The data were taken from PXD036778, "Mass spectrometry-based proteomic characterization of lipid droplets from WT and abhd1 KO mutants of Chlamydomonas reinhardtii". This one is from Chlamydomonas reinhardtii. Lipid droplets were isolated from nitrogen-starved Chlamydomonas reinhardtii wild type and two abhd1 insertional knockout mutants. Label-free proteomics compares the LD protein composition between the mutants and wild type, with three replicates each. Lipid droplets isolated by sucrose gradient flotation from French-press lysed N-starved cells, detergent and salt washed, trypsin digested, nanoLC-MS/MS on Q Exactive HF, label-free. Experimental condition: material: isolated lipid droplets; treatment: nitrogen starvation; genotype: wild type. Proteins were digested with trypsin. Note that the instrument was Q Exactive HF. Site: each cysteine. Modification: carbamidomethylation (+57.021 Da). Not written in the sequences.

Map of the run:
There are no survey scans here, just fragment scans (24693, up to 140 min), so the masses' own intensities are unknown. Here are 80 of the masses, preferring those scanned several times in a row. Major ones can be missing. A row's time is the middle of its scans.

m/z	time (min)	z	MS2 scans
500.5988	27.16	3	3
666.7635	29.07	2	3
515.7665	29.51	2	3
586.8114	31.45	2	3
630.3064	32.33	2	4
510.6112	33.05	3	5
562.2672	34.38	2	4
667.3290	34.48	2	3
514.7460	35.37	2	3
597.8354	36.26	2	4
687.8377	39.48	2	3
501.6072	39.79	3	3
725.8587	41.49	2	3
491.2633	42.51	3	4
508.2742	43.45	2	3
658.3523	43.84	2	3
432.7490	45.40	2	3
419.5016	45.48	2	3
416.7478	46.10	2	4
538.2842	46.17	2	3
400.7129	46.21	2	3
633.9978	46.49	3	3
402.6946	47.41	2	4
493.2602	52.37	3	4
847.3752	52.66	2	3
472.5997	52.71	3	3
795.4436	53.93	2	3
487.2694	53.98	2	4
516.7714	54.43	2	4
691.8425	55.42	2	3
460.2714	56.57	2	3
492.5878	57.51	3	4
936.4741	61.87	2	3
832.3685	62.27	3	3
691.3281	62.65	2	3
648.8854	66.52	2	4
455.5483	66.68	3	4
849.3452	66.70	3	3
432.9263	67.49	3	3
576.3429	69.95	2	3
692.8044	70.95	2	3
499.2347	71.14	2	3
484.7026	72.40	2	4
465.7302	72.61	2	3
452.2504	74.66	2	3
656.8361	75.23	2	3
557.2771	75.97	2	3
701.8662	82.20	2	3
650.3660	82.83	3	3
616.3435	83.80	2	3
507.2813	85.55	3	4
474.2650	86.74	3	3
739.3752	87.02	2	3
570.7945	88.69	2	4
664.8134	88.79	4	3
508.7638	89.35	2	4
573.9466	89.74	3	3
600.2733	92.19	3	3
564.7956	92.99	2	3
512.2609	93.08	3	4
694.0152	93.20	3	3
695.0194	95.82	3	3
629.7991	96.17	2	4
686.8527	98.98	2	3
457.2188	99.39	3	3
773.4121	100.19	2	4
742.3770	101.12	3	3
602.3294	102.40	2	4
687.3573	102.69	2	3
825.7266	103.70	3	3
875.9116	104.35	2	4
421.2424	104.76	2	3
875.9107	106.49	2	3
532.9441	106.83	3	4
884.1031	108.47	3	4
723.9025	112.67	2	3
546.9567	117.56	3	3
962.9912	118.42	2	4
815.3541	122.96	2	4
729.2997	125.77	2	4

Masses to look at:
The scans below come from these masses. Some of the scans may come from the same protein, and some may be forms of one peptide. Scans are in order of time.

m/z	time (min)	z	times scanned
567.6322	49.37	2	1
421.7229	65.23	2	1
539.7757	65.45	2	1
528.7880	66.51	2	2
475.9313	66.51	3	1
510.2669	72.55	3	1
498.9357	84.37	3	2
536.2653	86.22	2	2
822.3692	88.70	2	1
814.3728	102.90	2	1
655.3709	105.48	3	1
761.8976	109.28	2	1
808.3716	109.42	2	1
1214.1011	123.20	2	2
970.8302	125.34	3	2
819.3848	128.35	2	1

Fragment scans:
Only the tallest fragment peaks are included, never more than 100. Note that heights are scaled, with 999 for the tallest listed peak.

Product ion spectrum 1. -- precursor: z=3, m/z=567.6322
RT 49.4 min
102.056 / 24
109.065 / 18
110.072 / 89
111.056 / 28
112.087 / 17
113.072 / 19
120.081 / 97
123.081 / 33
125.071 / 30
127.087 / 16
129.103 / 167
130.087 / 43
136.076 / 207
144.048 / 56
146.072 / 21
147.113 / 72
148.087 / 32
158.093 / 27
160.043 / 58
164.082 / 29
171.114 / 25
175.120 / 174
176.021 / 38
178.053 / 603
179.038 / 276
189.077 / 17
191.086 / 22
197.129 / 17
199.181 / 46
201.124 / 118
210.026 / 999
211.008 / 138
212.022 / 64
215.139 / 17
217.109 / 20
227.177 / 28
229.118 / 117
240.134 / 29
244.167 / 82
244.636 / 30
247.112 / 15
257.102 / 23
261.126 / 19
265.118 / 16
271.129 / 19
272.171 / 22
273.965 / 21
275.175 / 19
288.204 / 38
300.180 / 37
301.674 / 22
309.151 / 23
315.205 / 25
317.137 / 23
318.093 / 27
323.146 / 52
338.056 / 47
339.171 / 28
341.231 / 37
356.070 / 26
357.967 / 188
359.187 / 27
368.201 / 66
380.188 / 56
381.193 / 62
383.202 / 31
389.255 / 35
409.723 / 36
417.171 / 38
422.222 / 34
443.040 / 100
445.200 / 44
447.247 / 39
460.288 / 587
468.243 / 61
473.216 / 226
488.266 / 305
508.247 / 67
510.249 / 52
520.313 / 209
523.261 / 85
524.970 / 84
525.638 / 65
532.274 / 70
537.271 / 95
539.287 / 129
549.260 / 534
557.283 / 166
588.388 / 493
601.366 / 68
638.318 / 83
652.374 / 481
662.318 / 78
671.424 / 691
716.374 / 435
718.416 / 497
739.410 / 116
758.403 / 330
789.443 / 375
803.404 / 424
ID: RALM[+15.9949]IDSYM[+15.9949]KATLR 0.99
From: Glycoside hydrolase (CHLRE_03g171050v5, A0A2K3DX29)
Matched peaks: 112.09 imm. R-NH3, 136.08 imm. Y, 158.09 y1-NH3, 175.12 y1, 244.64 b4++, 288.20 y2, 341.23 b3, 389.26 y3, 460.29 y4, 488.27 b4, 588.39 y5, 671.42 y6-CH4SO, 716.37 b6, 739.41 b7-CH4SO, 803.40 b7

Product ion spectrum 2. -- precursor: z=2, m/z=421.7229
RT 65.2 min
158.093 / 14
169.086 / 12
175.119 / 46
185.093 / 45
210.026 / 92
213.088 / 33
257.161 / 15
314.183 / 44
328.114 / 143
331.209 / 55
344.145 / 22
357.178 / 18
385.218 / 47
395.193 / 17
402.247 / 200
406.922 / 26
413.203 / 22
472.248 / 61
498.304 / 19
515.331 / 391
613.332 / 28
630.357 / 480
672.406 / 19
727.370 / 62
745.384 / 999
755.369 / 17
ID: PDDLAGVR 0.99
From: Glycoside hydrolase (CHLRE_03g171050v5, A0A2K3DX29)
Matched peaks: 158.09 y1-NH3, 175.12 y1, 185.09 a2, 213.09 b2, 257.16 y2-NH3, 314.18 y3-NH3, 328.11 b3, 331.21 y3, 344.15 int(DDL), 357.18 int(DLAG), 385.22 y4-NH3, 402.25 y4, 498.30 y5-NH3, 515.33 y5, 613.33 y6-NH3, 630.36 y6, 727.37 y7-H2O, 745.38 y7

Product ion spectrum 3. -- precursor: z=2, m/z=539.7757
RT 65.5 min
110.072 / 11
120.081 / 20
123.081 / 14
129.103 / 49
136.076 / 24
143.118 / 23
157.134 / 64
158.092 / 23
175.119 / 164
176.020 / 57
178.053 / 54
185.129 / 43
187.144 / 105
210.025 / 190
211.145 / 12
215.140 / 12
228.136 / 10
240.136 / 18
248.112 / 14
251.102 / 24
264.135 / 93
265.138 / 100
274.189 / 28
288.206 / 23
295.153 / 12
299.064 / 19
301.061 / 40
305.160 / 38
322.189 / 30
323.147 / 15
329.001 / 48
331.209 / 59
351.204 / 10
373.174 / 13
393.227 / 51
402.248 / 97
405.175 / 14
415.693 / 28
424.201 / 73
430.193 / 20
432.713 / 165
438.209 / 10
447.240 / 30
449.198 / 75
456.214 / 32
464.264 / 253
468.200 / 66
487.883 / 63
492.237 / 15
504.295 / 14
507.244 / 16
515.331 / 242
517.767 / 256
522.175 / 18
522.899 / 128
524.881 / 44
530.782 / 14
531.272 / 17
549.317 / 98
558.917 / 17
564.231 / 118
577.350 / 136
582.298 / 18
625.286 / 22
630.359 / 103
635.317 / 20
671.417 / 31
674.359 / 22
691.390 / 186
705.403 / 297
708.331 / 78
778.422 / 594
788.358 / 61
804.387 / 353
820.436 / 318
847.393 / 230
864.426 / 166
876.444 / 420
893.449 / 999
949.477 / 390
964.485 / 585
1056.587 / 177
Relative to scan 2, the neutral mass is about 236.11 Da heavier. Shared peaks include scan 2's y1, y3, y4, y5 and y6. Moved by the same mass: that scan's b2 to 449.20 (b4 here), b3 to 564.23 (b5 here).
ID: TLPDDLAGVR plus a sodium ion in place of a proton (+21.982 Da), site not determined 0.90
From: Glycoside hydrolase (CHLRE_03g171050v5, A0A2K3DX29)
Matched peaks: 158.09 y1-NH3, 175.12 y1, 187.14 a2, 215.14 b2, 274.19 y2, 331.21 y3, 402.25 y4, 424.20 y8-NH3++, 432.71 y8++, 449.20 b4, 515.33 y5, 530.78 precursor-H2O++, 531.27 precursor-NH3++, 564.23 b5, 630.36 y6, 847.39 y8-NH3, 864.43 y8

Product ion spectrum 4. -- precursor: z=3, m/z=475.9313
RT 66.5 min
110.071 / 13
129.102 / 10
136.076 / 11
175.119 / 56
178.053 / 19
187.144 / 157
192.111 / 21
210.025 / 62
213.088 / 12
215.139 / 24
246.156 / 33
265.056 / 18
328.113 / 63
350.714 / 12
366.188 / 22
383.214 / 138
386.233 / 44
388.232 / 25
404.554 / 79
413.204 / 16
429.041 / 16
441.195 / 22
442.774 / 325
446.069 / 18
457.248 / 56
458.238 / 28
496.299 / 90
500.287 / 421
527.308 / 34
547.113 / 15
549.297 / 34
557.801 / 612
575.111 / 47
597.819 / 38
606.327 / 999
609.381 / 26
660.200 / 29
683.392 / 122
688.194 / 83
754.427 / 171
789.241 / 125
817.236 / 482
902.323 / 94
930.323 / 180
Compared with scan 3, this peptide measures about 347.24 Da heavier. The peaks in common include scan 3's b2 and y1. Shifted by that mass, divided by the ion's charge: scan 3's y8++ to 606.33 (y12++ here).
ID: TLPDDLAGVRAAAR 0.99
From: Glycoside hydrolase (CHLRE_03g171050v5, A0A2K3DX29)
Matched peaks: 175.12 y1, 187.14 a2, 213.09 int(PD), 215.14 b2, 246.16 y2, 328.11 int(PDD), 350.71 y7++, 386.23 y8++, 388.23 y4, 404.55 y12+++, 441.20 int(LPDD), 442.77 y9++, 500.29 y10++, 527.31 y5-NH3, 557.80 y11++, 597.82 y12-NH3++, 606.33 y12++, 683.39 y7-NH3, 754.43 y8-NH3

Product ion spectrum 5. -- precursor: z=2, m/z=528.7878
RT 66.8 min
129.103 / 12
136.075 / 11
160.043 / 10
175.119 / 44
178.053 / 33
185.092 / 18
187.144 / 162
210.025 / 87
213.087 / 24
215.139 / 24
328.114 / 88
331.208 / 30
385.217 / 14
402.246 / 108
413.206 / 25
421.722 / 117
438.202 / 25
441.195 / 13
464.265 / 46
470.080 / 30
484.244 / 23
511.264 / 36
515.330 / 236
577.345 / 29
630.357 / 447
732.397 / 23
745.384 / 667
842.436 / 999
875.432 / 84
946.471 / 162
Against scan 3, the neutral mass is about 21.98 Da lighter. Shared peaks include that scan's b2, y1, y3, y4, y5 and y6. Shifted by that mass, divided by the ion's charge: that scan's y8 to 842.44, y8++ to 421.72.
ID: TLPDDLAGVR 0.99
From: Glycoside hydrolase (CHLRE_03g171050v5, A0A2K3DX29)
Matched peaks: 175.12 y1, 185.09 int(PD-CO), 187.14 a2, 213.09 int(PD), 215.14 b2, 328.11 int(PDD), 331.21 y3, 385.22 y4-NH3, 402.25 y4, 413.21 y8-NH3++, 421.72 y8++, 441.20 int(LPDD), 515.33 y5, 630.36 y6, 745.38 y7, 842.44 y8

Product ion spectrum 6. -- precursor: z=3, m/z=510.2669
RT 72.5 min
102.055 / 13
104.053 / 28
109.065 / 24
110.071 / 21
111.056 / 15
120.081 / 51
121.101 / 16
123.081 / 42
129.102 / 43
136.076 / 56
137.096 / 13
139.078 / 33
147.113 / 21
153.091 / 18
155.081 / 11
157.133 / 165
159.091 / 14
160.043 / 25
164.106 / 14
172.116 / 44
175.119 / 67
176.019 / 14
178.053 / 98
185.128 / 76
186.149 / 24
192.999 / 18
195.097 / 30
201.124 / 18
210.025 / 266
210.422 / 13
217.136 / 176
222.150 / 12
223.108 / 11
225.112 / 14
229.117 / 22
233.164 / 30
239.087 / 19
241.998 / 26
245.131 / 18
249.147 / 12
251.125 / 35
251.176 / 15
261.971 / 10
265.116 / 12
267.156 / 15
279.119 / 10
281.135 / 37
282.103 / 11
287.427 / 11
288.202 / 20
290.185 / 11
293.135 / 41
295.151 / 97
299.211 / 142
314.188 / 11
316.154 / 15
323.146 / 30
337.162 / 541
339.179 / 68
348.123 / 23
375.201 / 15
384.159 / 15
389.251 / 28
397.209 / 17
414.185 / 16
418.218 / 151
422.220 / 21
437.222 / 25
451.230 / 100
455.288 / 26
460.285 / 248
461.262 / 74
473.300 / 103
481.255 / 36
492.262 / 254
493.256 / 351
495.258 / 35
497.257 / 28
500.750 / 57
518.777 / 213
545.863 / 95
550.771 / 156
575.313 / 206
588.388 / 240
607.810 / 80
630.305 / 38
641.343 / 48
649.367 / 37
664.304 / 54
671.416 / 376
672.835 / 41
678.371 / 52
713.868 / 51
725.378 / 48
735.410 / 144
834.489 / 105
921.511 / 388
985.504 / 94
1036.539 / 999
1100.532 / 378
Compared with scan 1, the neutral mass is about 172.10 Da lighter. The peaks in common include that scan's y1, y2, y3, y4 and y5.
ID: ALMIDSYM[+15.9949]KATLR 0.99
From: Glycoside hydrolase (CHLRE_03g171050v5, A0A2K3DX29)
Matched peaks: 104.05 imm. M, 136.08 imm. Y, 157.13 a2, 175.12 y1, 185.13 b2, 288.20 y2, 389.25 y3, 460.29 y4, 461.26 y8-CH4SO++, 493.26 y8++, 550.77 y9++, 588.39 y5, 671.42 y6-CH4SO, 672.84 y11++, 735.41 y6, 921.51 y8-CH4SO, 985.50 y8, 1036.54 y9-CH4SO, 1100.53 y9

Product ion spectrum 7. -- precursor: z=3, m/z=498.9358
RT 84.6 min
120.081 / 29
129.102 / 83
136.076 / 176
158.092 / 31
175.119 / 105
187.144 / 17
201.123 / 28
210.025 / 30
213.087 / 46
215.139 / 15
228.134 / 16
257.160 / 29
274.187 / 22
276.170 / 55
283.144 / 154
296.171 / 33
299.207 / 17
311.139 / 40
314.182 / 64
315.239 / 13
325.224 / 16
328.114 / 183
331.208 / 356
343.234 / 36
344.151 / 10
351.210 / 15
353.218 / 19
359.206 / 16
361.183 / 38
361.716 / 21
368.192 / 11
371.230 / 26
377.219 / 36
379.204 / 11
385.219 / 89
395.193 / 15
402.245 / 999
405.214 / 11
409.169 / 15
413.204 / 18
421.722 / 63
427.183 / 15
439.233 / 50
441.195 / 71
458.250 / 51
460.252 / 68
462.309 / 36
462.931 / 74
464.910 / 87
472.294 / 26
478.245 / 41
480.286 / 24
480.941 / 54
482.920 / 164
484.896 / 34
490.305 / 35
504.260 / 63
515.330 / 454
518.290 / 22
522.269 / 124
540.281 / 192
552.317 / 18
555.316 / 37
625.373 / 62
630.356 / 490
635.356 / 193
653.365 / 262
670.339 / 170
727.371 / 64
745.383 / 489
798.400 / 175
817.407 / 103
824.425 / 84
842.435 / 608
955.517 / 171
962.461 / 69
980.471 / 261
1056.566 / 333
Against scan 5, this peptide measures about 438.22 Da heavier. Recurring here: scan 5's y1, y3, y4, y5, y6, y7, y8 and y8++. Moved by the same mass: that scan's b2 to 653.37 (b5 here).
ID: YFKTLPDDLAGVR 0.99
From: Glycoside hydrolase (CHLRE_03g171050v5, A0A2K3DX29)
Matched peaks: 120.08 imm. F, 136.08 imm. Y, 158.09 y1-NH3, 175.12 y1, 187.14 int(TL-CO), 213.09 int(PD), 215.14 int(TL), 228.13 int(AGV), 257.16 y2-NH3, 274.19 y2, 276.17 int(FK), 283.14 a2, 311.14 b2, 314.18 y3-NH3, 325.22 int(KTL-H2O), 328.11 int(PDD), 331.21 y3, 343.23 int(KTL), 359.21 int(FKT-H2O), 377.22 int(FKT), 385.22 y4-NH3, 402.25 y4, 413.20 y8-NH3++, 421.72 y8++, 439.23 b3, 441.20 int(LPDD), 490.31 int(FKTL), 515.33 y5, 522.27 b4-H2O, 540.28 b4, 625.37 a5, 630.36 y6, 635.36 b5-H2O, 653.37 b5, 727.37 y7-H2O, 745.38 y7, 824.43 y8-H2O, 842.44 y8, 955.52 y9, 962.46 b8-H2O, 980.47 b8, 1056.57 y10

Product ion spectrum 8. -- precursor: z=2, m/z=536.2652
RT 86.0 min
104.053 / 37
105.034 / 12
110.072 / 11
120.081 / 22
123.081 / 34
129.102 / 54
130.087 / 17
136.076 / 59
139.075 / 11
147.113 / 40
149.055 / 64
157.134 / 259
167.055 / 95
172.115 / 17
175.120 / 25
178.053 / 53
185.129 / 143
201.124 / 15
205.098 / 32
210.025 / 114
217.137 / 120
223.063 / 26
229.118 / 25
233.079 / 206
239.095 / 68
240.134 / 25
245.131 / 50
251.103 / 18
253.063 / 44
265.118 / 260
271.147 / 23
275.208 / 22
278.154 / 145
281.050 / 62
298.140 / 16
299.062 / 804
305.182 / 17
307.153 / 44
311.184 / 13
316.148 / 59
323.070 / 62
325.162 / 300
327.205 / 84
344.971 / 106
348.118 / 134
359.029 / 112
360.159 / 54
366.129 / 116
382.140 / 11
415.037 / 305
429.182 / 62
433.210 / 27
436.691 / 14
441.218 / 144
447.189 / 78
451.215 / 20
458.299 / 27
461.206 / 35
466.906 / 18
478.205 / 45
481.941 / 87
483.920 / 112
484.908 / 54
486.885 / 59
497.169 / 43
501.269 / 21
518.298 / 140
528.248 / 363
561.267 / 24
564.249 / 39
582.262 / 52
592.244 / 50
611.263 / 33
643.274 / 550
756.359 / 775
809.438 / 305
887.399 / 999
Relative to scan 6, the neutral mass is about 457.26 Da lighter. Shared peaks include that scan's b2. Moved by the same mass: scan 6's y6 to 278.15 (y2 here), y8 to 528.25 (y4 here), y9 to 643.27 (y5 here).
ID: ALMIDSYMK 0.99
From: Glycoside hydrolase (CHLRE_03g171050v5, A0A2K3DX29)
Matched peaks: 104.05 imm. M, 129.10 y1-H2O, 130.09 y1-NH3, 136.08 imm. Y, 147.11 y1, 157.13 a2, 185.13 b2, 201.12 int(ID-CO), 217.14 int(LM-CO), 229.12 int(ID), 245.13 int(LM), 251.10 int(SY), 278.15 y2, 298.14 int(IDS-H2O), 316.15 int(IDS), 348.12 int(DSY-H2O), 360.16 int(MID), 366.13 int(DSY), 382.14 int(SYM), 441.22 y3, 447.19 int(MIDS), 497.17 int(DSYM), 528.25 y4, 643.27 y5, 756.36 y6, 887.40 y7

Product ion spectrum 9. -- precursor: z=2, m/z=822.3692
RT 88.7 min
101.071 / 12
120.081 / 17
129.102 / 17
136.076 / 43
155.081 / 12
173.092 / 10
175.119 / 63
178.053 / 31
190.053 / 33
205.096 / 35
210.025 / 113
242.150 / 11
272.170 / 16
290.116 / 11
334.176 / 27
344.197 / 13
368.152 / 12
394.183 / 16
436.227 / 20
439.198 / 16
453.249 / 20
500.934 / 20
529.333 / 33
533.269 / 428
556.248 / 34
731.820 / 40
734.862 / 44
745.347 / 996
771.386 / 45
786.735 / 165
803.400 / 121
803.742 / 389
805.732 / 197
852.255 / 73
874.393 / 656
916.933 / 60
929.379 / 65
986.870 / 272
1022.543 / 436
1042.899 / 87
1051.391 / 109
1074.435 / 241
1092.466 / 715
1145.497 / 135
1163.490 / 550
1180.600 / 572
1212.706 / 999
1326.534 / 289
ID: FGLYAW[+31.9898]EPDGSVDR 0.90
From: Glycoside hydrolase (CHLRE_03g171050v5, A0A2K3DX29)
Matched peaks: 120.08 imm. F, 136.08 imm. Y, 175.12 y1, 205.10 b2, 290.12 int(AW[+31.9898]), 334.18 int(GLY), 533.27 y5, 745.35 y7, 874.39 y8, 1074.44 y9-H2O, 1092.47 y9, 1145.50 y10-H2O, 1163.49 y10, 1326.53 y11

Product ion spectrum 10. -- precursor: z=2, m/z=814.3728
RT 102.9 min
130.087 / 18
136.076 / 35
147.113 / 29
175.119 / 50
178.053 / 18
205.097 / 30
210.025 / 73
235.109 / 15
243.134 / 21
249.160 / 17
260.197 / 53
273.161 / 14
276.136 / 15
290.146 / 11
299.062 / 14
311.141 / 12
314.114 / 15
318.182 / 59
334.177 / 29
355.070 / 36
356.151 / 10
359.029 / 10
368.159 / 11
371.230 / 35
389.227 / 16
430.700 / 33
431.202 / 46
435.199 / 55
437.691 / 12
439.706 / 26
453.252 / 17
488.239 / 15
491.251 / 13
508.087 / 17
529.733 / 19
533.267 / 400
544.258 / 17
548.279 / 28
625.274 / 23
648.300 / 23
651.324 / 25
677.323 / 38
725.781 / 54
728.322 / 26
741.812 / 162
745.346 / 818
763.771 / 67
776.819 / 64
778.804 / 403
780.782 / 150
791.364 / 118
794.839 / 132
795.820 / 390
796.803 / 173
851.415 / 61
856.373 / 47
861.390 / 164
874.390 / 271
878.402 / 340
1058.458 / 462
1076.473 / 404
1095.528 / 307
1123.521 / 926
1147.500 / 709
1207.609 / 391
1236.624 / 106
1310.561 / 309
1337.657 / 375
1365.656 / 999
Against scan 9, this peptide measures about 15.99 Da lighter. Recurring here: scan 9's b2, y1, y5, y7 and y8. Shifted by that mass: scan 9's y9 to 1076.47, y10 to 1147.50, y11 to 1310.56.
ID: FGLYAW[+15.9949]EPDGSVDR 0.90
From: Glycoside hydrolase (CHLRE_03g171050v5, A0A2K3DX29)
Matched peaks: 136.08 imm. Y, 175.12 y1, 205.10 b2, 290.15 y2, 318.18 b3, 334.18 int(GLY), 529.73 y9-H2O++, 533.27 y5, 648.30 y6, 728.32 y7-NH3, 745.35 y7, 856.37 y8-H2O, 874.39 y8, 1058.46 y9-H2O, 1076.47 y9, 1147.50 y10, 1310.56 y11

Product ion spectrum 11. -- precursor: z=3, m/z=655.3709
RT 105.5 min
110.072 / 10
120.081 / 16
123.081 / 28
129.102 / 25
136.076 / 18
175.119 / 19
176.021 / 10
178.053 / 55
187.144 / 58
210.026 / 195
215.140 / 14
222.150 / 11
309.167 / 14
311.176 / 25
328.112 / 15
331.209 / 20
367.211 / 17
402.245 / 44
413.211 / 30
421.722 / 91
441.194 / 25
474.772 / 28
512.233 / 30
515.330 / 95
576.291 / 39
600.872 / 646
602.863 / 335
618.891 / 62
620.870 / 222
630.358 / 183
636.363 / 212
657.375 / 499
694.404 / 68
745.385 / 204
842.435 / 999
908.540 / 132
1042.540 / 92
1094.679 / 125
Relative to scan 7, the neutral mass is about 469.31 Da heavier. The peaks in common include scan 7's y1, y3, y4, y5, y6, y7, y8 and y8++. Moved by the same mass: scan 7's b3 to 908.54 (b7 here).
ID: TLVRYFKTLPDDLAGVR 0.99
From: Glycoside hydrolase (CHLRE_03g171050v5, A0A2K3DX29)
Matched peaks: 120.08 imm. F, 136.08 imm. Y, 175.12 y1, 187.14 a2, 215.14 b2, 328.11 int(PDD), 331.21 y3, 402.25 y4, 413.21 y8-NH3++, 421.72 y8++, 512.23 int(PDDLA), 515.33 y5, 630.36 y6, 745.39 y7, 842.44 y8, 908.54 b7

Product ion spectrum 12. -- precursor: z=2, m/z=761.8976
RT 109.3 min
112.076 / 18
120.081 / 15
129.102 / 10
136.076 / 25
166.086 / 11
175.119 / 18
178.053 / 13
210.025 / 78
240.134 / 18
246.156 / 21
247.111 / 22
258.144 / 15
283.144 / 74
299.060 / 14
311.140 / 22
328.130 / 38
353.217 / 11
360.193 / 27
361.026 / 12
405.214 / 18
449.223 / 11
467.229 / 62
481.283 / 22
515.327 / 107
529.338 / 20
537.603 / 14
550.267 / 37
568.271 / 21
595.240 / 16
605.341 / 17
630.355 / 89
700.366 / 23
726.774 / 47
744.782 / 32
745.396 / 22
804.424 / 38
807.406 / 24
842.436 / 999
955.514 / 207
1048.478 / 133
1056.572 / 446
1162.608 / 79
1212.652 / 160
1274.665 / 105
Compared with scan 7, this peptide measures about 28.00 Da heavier. The peaks in common include that scan's b2, y1, y5, y6, y7, y8, y9 and y10. Shifted by that mass: that scan's b3 to 467.23, b4 to 568.27.
ID: YFK[+27.9949]TLPDDLAGVR 0.90
From: Glycoside hydrolase (CHLRE_03g171050v5, A0A2K3DX29)
Matched peaks: 120.08 imm. F, 136.08 imm. Y, 175.12 y1, 240.13 int(K[+27.9949]T-H2O), 258.14 int(K[+27.9949]T), 283.14 a2, 311.14 b2, 405.21 int(FK[+27.9949]T), 449.22 b3-H2O, 467.23 b3, 515.33 y5, 550.27 b4-H2O, 568.27 b4, 630.36 y6, 745.40 y7, 842.44 y8, 955.51 y9, 1056.57 y10, 1212.65 y11

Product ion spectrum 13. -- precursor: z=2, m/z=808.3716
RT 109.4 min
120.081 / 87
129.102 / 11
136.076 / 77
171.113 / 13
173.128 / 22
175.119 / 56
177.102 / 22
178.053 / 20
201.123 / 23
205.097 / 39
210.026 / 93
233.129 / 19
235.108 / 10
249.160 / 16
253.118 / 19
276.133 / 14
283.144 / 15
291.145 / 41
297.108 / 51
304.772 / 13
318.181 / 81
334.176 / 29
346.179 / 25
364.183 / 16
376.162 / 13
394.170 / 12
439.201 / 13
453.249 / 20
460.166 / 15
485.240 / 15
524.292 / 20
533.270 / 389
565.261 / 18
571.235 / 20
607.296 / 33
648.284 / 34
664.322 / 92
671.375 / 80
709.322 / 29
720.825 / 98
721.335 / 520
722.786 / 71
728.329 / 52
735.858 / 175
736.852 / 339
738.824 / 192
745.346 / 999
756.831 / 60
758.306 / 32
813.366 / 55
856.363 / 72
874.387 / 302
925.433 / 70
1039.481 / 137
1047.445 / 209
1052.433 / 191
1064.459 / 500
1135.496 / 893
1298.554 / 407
Against scan 10, this peptide measures about 12.00 Da lighter. Shared peaks include scan 10's b2, b3, y1, y5, y7 and y8. Shifted by that mass: scan 10's y9 to 1064.46, y10 to 1135.50, y11 to 1298.55.
ID: FGLYAW[+3.9949]EPDGSVDR 0.90
From: Glycoside hydrolase (CHLRE_03g171050v5, A0A2K3DX29)
Matched peaks: 120.08 imm. F, 136.08 imm. Y, 171.11 int(GL), 175.12 y1, 177.10 a2, 205.10 b2, 235.11 int(YA), 318.18 b3, 334.18 int(GLY), 533.27 y5, 571.24 int(PDGSVD), 648.28 y6, 728.33 y7-NH3, 745.35 y7, 856.36 y8-H2O, 874.39 y8, 1047.45 y9-NH3, 1064.46 y9, 1135.50 y10, 1298.55 y11

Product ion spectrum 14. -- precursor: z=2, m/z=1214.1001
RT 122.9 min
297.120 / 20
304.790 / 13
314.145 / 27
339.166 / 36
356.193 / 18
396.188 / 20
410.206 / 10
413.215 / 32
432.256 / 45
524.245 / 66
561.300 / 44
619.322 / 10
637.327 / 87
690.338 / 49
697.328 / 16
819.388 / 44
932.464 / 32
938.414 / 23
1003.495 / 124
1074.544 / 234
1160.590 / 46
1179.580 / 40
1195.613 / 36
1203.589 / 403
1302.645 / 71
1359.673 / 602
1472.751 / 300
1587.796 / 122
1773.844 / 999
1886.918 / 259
ID: QVQGQLGEDLGVEAALEEEGVTR 0.99
From: Glycoside hydrolase (CHLRE_03g171050v5, A0A2K3DX29)
Matched peaks: 314.15 int(QGQ), 339.17 b3-NH3, 356.19 b3, 396.19 b4-NH3, 413.22 b4, 432.26 y4, 524.25 b5-NH3, 561.30 y5, 637.33 b6-NH3, 690.34 y6, 819.39 y7, 932.46 y8, 938.41 b9-NH3, 1003.50 y9, 1074.54 y10, 1203.59 y11, 1302.65 y12, 1359.67 y13, 1472.75 y14, 1587.80 y15, 1773.84 y17, 1886.92 y18

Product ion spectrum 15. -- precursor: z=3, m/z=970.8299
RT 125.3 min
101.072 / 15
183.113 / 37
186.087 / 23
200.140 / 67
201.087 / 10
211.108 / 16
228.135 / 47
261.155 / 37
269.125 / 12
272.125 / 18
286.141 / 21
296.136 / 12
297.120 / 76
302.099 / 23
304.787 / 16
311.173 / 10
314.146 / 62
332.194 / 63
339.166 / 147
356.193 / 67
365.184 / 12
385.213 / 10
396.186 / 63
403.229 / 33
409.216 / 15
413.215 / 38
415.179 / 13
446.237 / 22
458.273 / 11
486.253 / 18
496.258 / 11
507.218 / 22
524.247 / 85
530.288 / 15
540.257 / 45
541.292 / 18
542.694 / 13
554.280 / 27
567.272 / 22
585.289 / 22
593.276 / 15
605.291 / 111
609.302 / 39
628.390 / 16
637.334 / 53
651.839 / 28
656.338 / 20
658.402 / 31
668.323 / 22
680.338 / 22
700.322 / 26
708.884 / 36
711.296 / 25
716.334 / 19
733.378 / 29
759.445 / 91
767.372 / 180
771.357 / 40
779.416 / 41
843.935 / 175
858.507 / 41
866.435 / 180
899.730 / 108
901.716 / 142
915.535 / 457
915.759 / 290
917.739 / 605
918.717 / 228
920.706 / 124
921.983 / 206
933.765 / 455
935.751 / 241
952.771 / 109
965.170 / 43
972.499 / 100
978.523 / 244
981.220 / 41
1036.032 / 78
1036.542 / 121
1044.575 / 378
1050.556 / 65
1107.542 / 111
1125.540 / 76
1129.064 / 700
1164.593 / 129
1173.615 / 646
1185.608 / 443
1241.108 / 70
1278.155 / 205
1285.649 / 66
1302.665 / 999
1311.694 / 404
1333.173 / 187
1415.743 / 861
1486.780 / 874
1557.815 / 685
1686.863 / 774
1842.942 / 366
Compared with scan 14, this peptide measures about 483.28 Da heavier. Shared peaks include scan 14's b3 and b4. Shifted by that mass: that scan's y4 to 915.54 (y10 here), y5 to 1044.58 (y11 here), y6 to 1173.62 (y12 here), y7 to 1302.67 (y13 here), y8 to 1415.74 (y14 here).
ID: QVQGQLGEDLGVEAALEEEGVTRVAAGGK 0.99
From: Glycoside hydrolase (CHLRE_03g171050v5, A0A2K3DX29)
Matched peaks: 101.07 a1, 186.09 int(QG), 200.14 a2, 211.11 b2-NH3, 228.14 b2, 261.16 y3, 286.14 int(DLG), 302.10 int(GED), 314.15 int(QGQ), 332.19 y4, 339.17 b3-NH3, 356.19 b3, 396.19 b4-NH3, 403.23 y5, 413.22 b4, 415.18 int(LGED), 458.27 y10++, 524.25 b5-NH3, 637.33 b6-NH3, 651.84 y13++, 658.40 y7, 759.45 y8, 779.42 y16++, 843.94 y17++, 858.51 y9, 915.54 y10, 921.98 y19++, 965.17 precursor-NH3+++, 978.52 y20++, 1036.03 y21++, 1036.54 y21++ M+1, 1044.58 y11, 1107.54 b11-H2O, 1125.54 b11, 1129.06 y23++, 1173.62 y12, 1185.61 y24++, 1241.11 y25-NH3++, 1278.16 y26++, 1285.65 y13-NH3, 1302.67 y13, 1333.17 y27-H2O++, 1415.74 y14, 1486.78 y15, 1557.82 y16, 1686.86 y17, 1842.94 y19
Likely interfering peptide: EAAANTAFNAIVSAYNANK, 2+, precursor 970.48. Ions: 201.09 b2, 272.13 b3, 446.24 y4, 609.30 y5, 680.34 y6, 767.37 y7, 866.44 y8, 1050.56 y10, 1164.59 y11

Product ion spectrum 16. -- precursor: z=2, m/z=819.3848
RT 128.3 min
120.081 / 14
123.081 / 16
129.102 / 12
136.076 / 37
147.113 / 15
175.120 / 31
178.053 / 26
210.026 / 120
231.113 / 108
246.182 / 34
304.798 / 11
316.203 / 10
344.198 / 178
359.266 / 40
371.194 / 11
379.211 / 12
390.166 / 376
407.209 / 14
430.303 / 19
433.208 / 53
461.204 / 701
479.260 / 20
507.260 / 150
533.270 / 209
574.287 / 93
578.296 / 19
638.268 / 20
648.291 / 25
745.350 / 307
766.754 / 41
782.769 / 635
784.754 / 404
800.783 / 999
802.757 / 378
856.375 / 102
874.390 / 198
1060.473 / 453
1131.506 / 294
Compared with scan 9, this peptide measures about 5.97 Da lighter. Shared peaks include scan 9's y1, y5, y7 and y8.
ID: [+26.0157]-FGLYAWEPDGSVDR 0.85; alternatively other 0.15
From: Glycoside hydrolase (CHLRE_03g171050v5, A0A2K3DX29)
Matched peaks: 120.08 imm. F, 136.08 imm. Y, 175.12 y1, 231.11 b2, 316.20 a3, 344.20 b3, 507.26 b4, 533.27 y5, 578.30 b5, 648.29 y6, 745.35 y7, 856.38 y8-H2O, 874.39 y8, 1060.47 y9, 1131.51 y10

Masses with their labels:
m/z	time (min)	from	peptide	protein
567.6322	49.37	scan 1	RALM[+15.9949]IDSYM[+15.9949]KATLR	Glycoside hydrolase (A0A2K3DX29)
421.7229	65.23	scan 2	PDDLAGVR	Glycoside hydrolase (A0A2K3DX29)
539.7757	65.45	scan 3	TLPDDLAGVR, carrying a sodium ion in place of a proton (+21.982 Da) at an undetermined site	Glycoside hydrolase (A0A2K3DX29)
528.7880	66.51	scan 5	TLPDDLAGVR	Glycoside hydrolase (A0A2K3DX29)
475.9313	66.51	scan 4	TLPDDLAGVRAAAR	Glycoside hydrolase (A0A2K3DX29)
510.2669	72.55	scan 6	ALMIDSYM[+15.9949]KATLR	Glycoside hydrolase (A0A2K3DX29)
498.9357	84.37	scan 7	YFKTLPDDLAGVR	Glycoside hydrolase (A0A2K3DX29)
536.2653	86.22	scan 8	ALMIDSYMK	Glycoside hydrolase (A0A2K3DX29)
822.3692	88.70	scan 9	FGLYAW[+31.9898]EPDGSVDR	Glycoside hydrolase (A0A2K3DX29)
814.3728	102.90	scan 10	FGLYAW[+15.9949]EPDGSVDR	Glycoside hydrolase (A0A2K3DX29)
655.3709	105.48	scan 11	TLVRYFKTLPDDLAGVR	Glycoside hydrolase (A0A2K3DX29)
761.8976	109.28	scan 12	YFK[+27.9949]TLPDDLAGVR	Glycoside hydrolase (A0A2K3DX29)
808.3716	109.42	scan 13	FGLYAW[+3.9949]EPDGSVDR	Glycoside hydrolase (A0A2K3DX29)
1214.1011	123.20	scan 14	QVQGQLGEDLGVEAALEEEGVTR	Glycoside hydrolase (A0A2K3DX29)
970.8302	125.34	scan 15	QVQGQLGEDLGVEAALEEEGVTRVAAGGK	Glycoside hydrolase (A0A2K3DX29)
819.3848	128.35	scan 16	[+26.0157]-FGLYAWEPDGSVDR	Glycoside hydrolase (A0A2K3DX29)

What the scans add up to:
- Scans 1, 2, 3, 4, 5, 6, 7, 8, 9, 10, 11, 12, 13, 14, 15 and 16: 11 peptides of Glycoside hydrolase (CHLRE_03g171050v5, A0A2K3DX29). These scans cover residues 370-383, 413-426 and 434-483 of its 508 residues.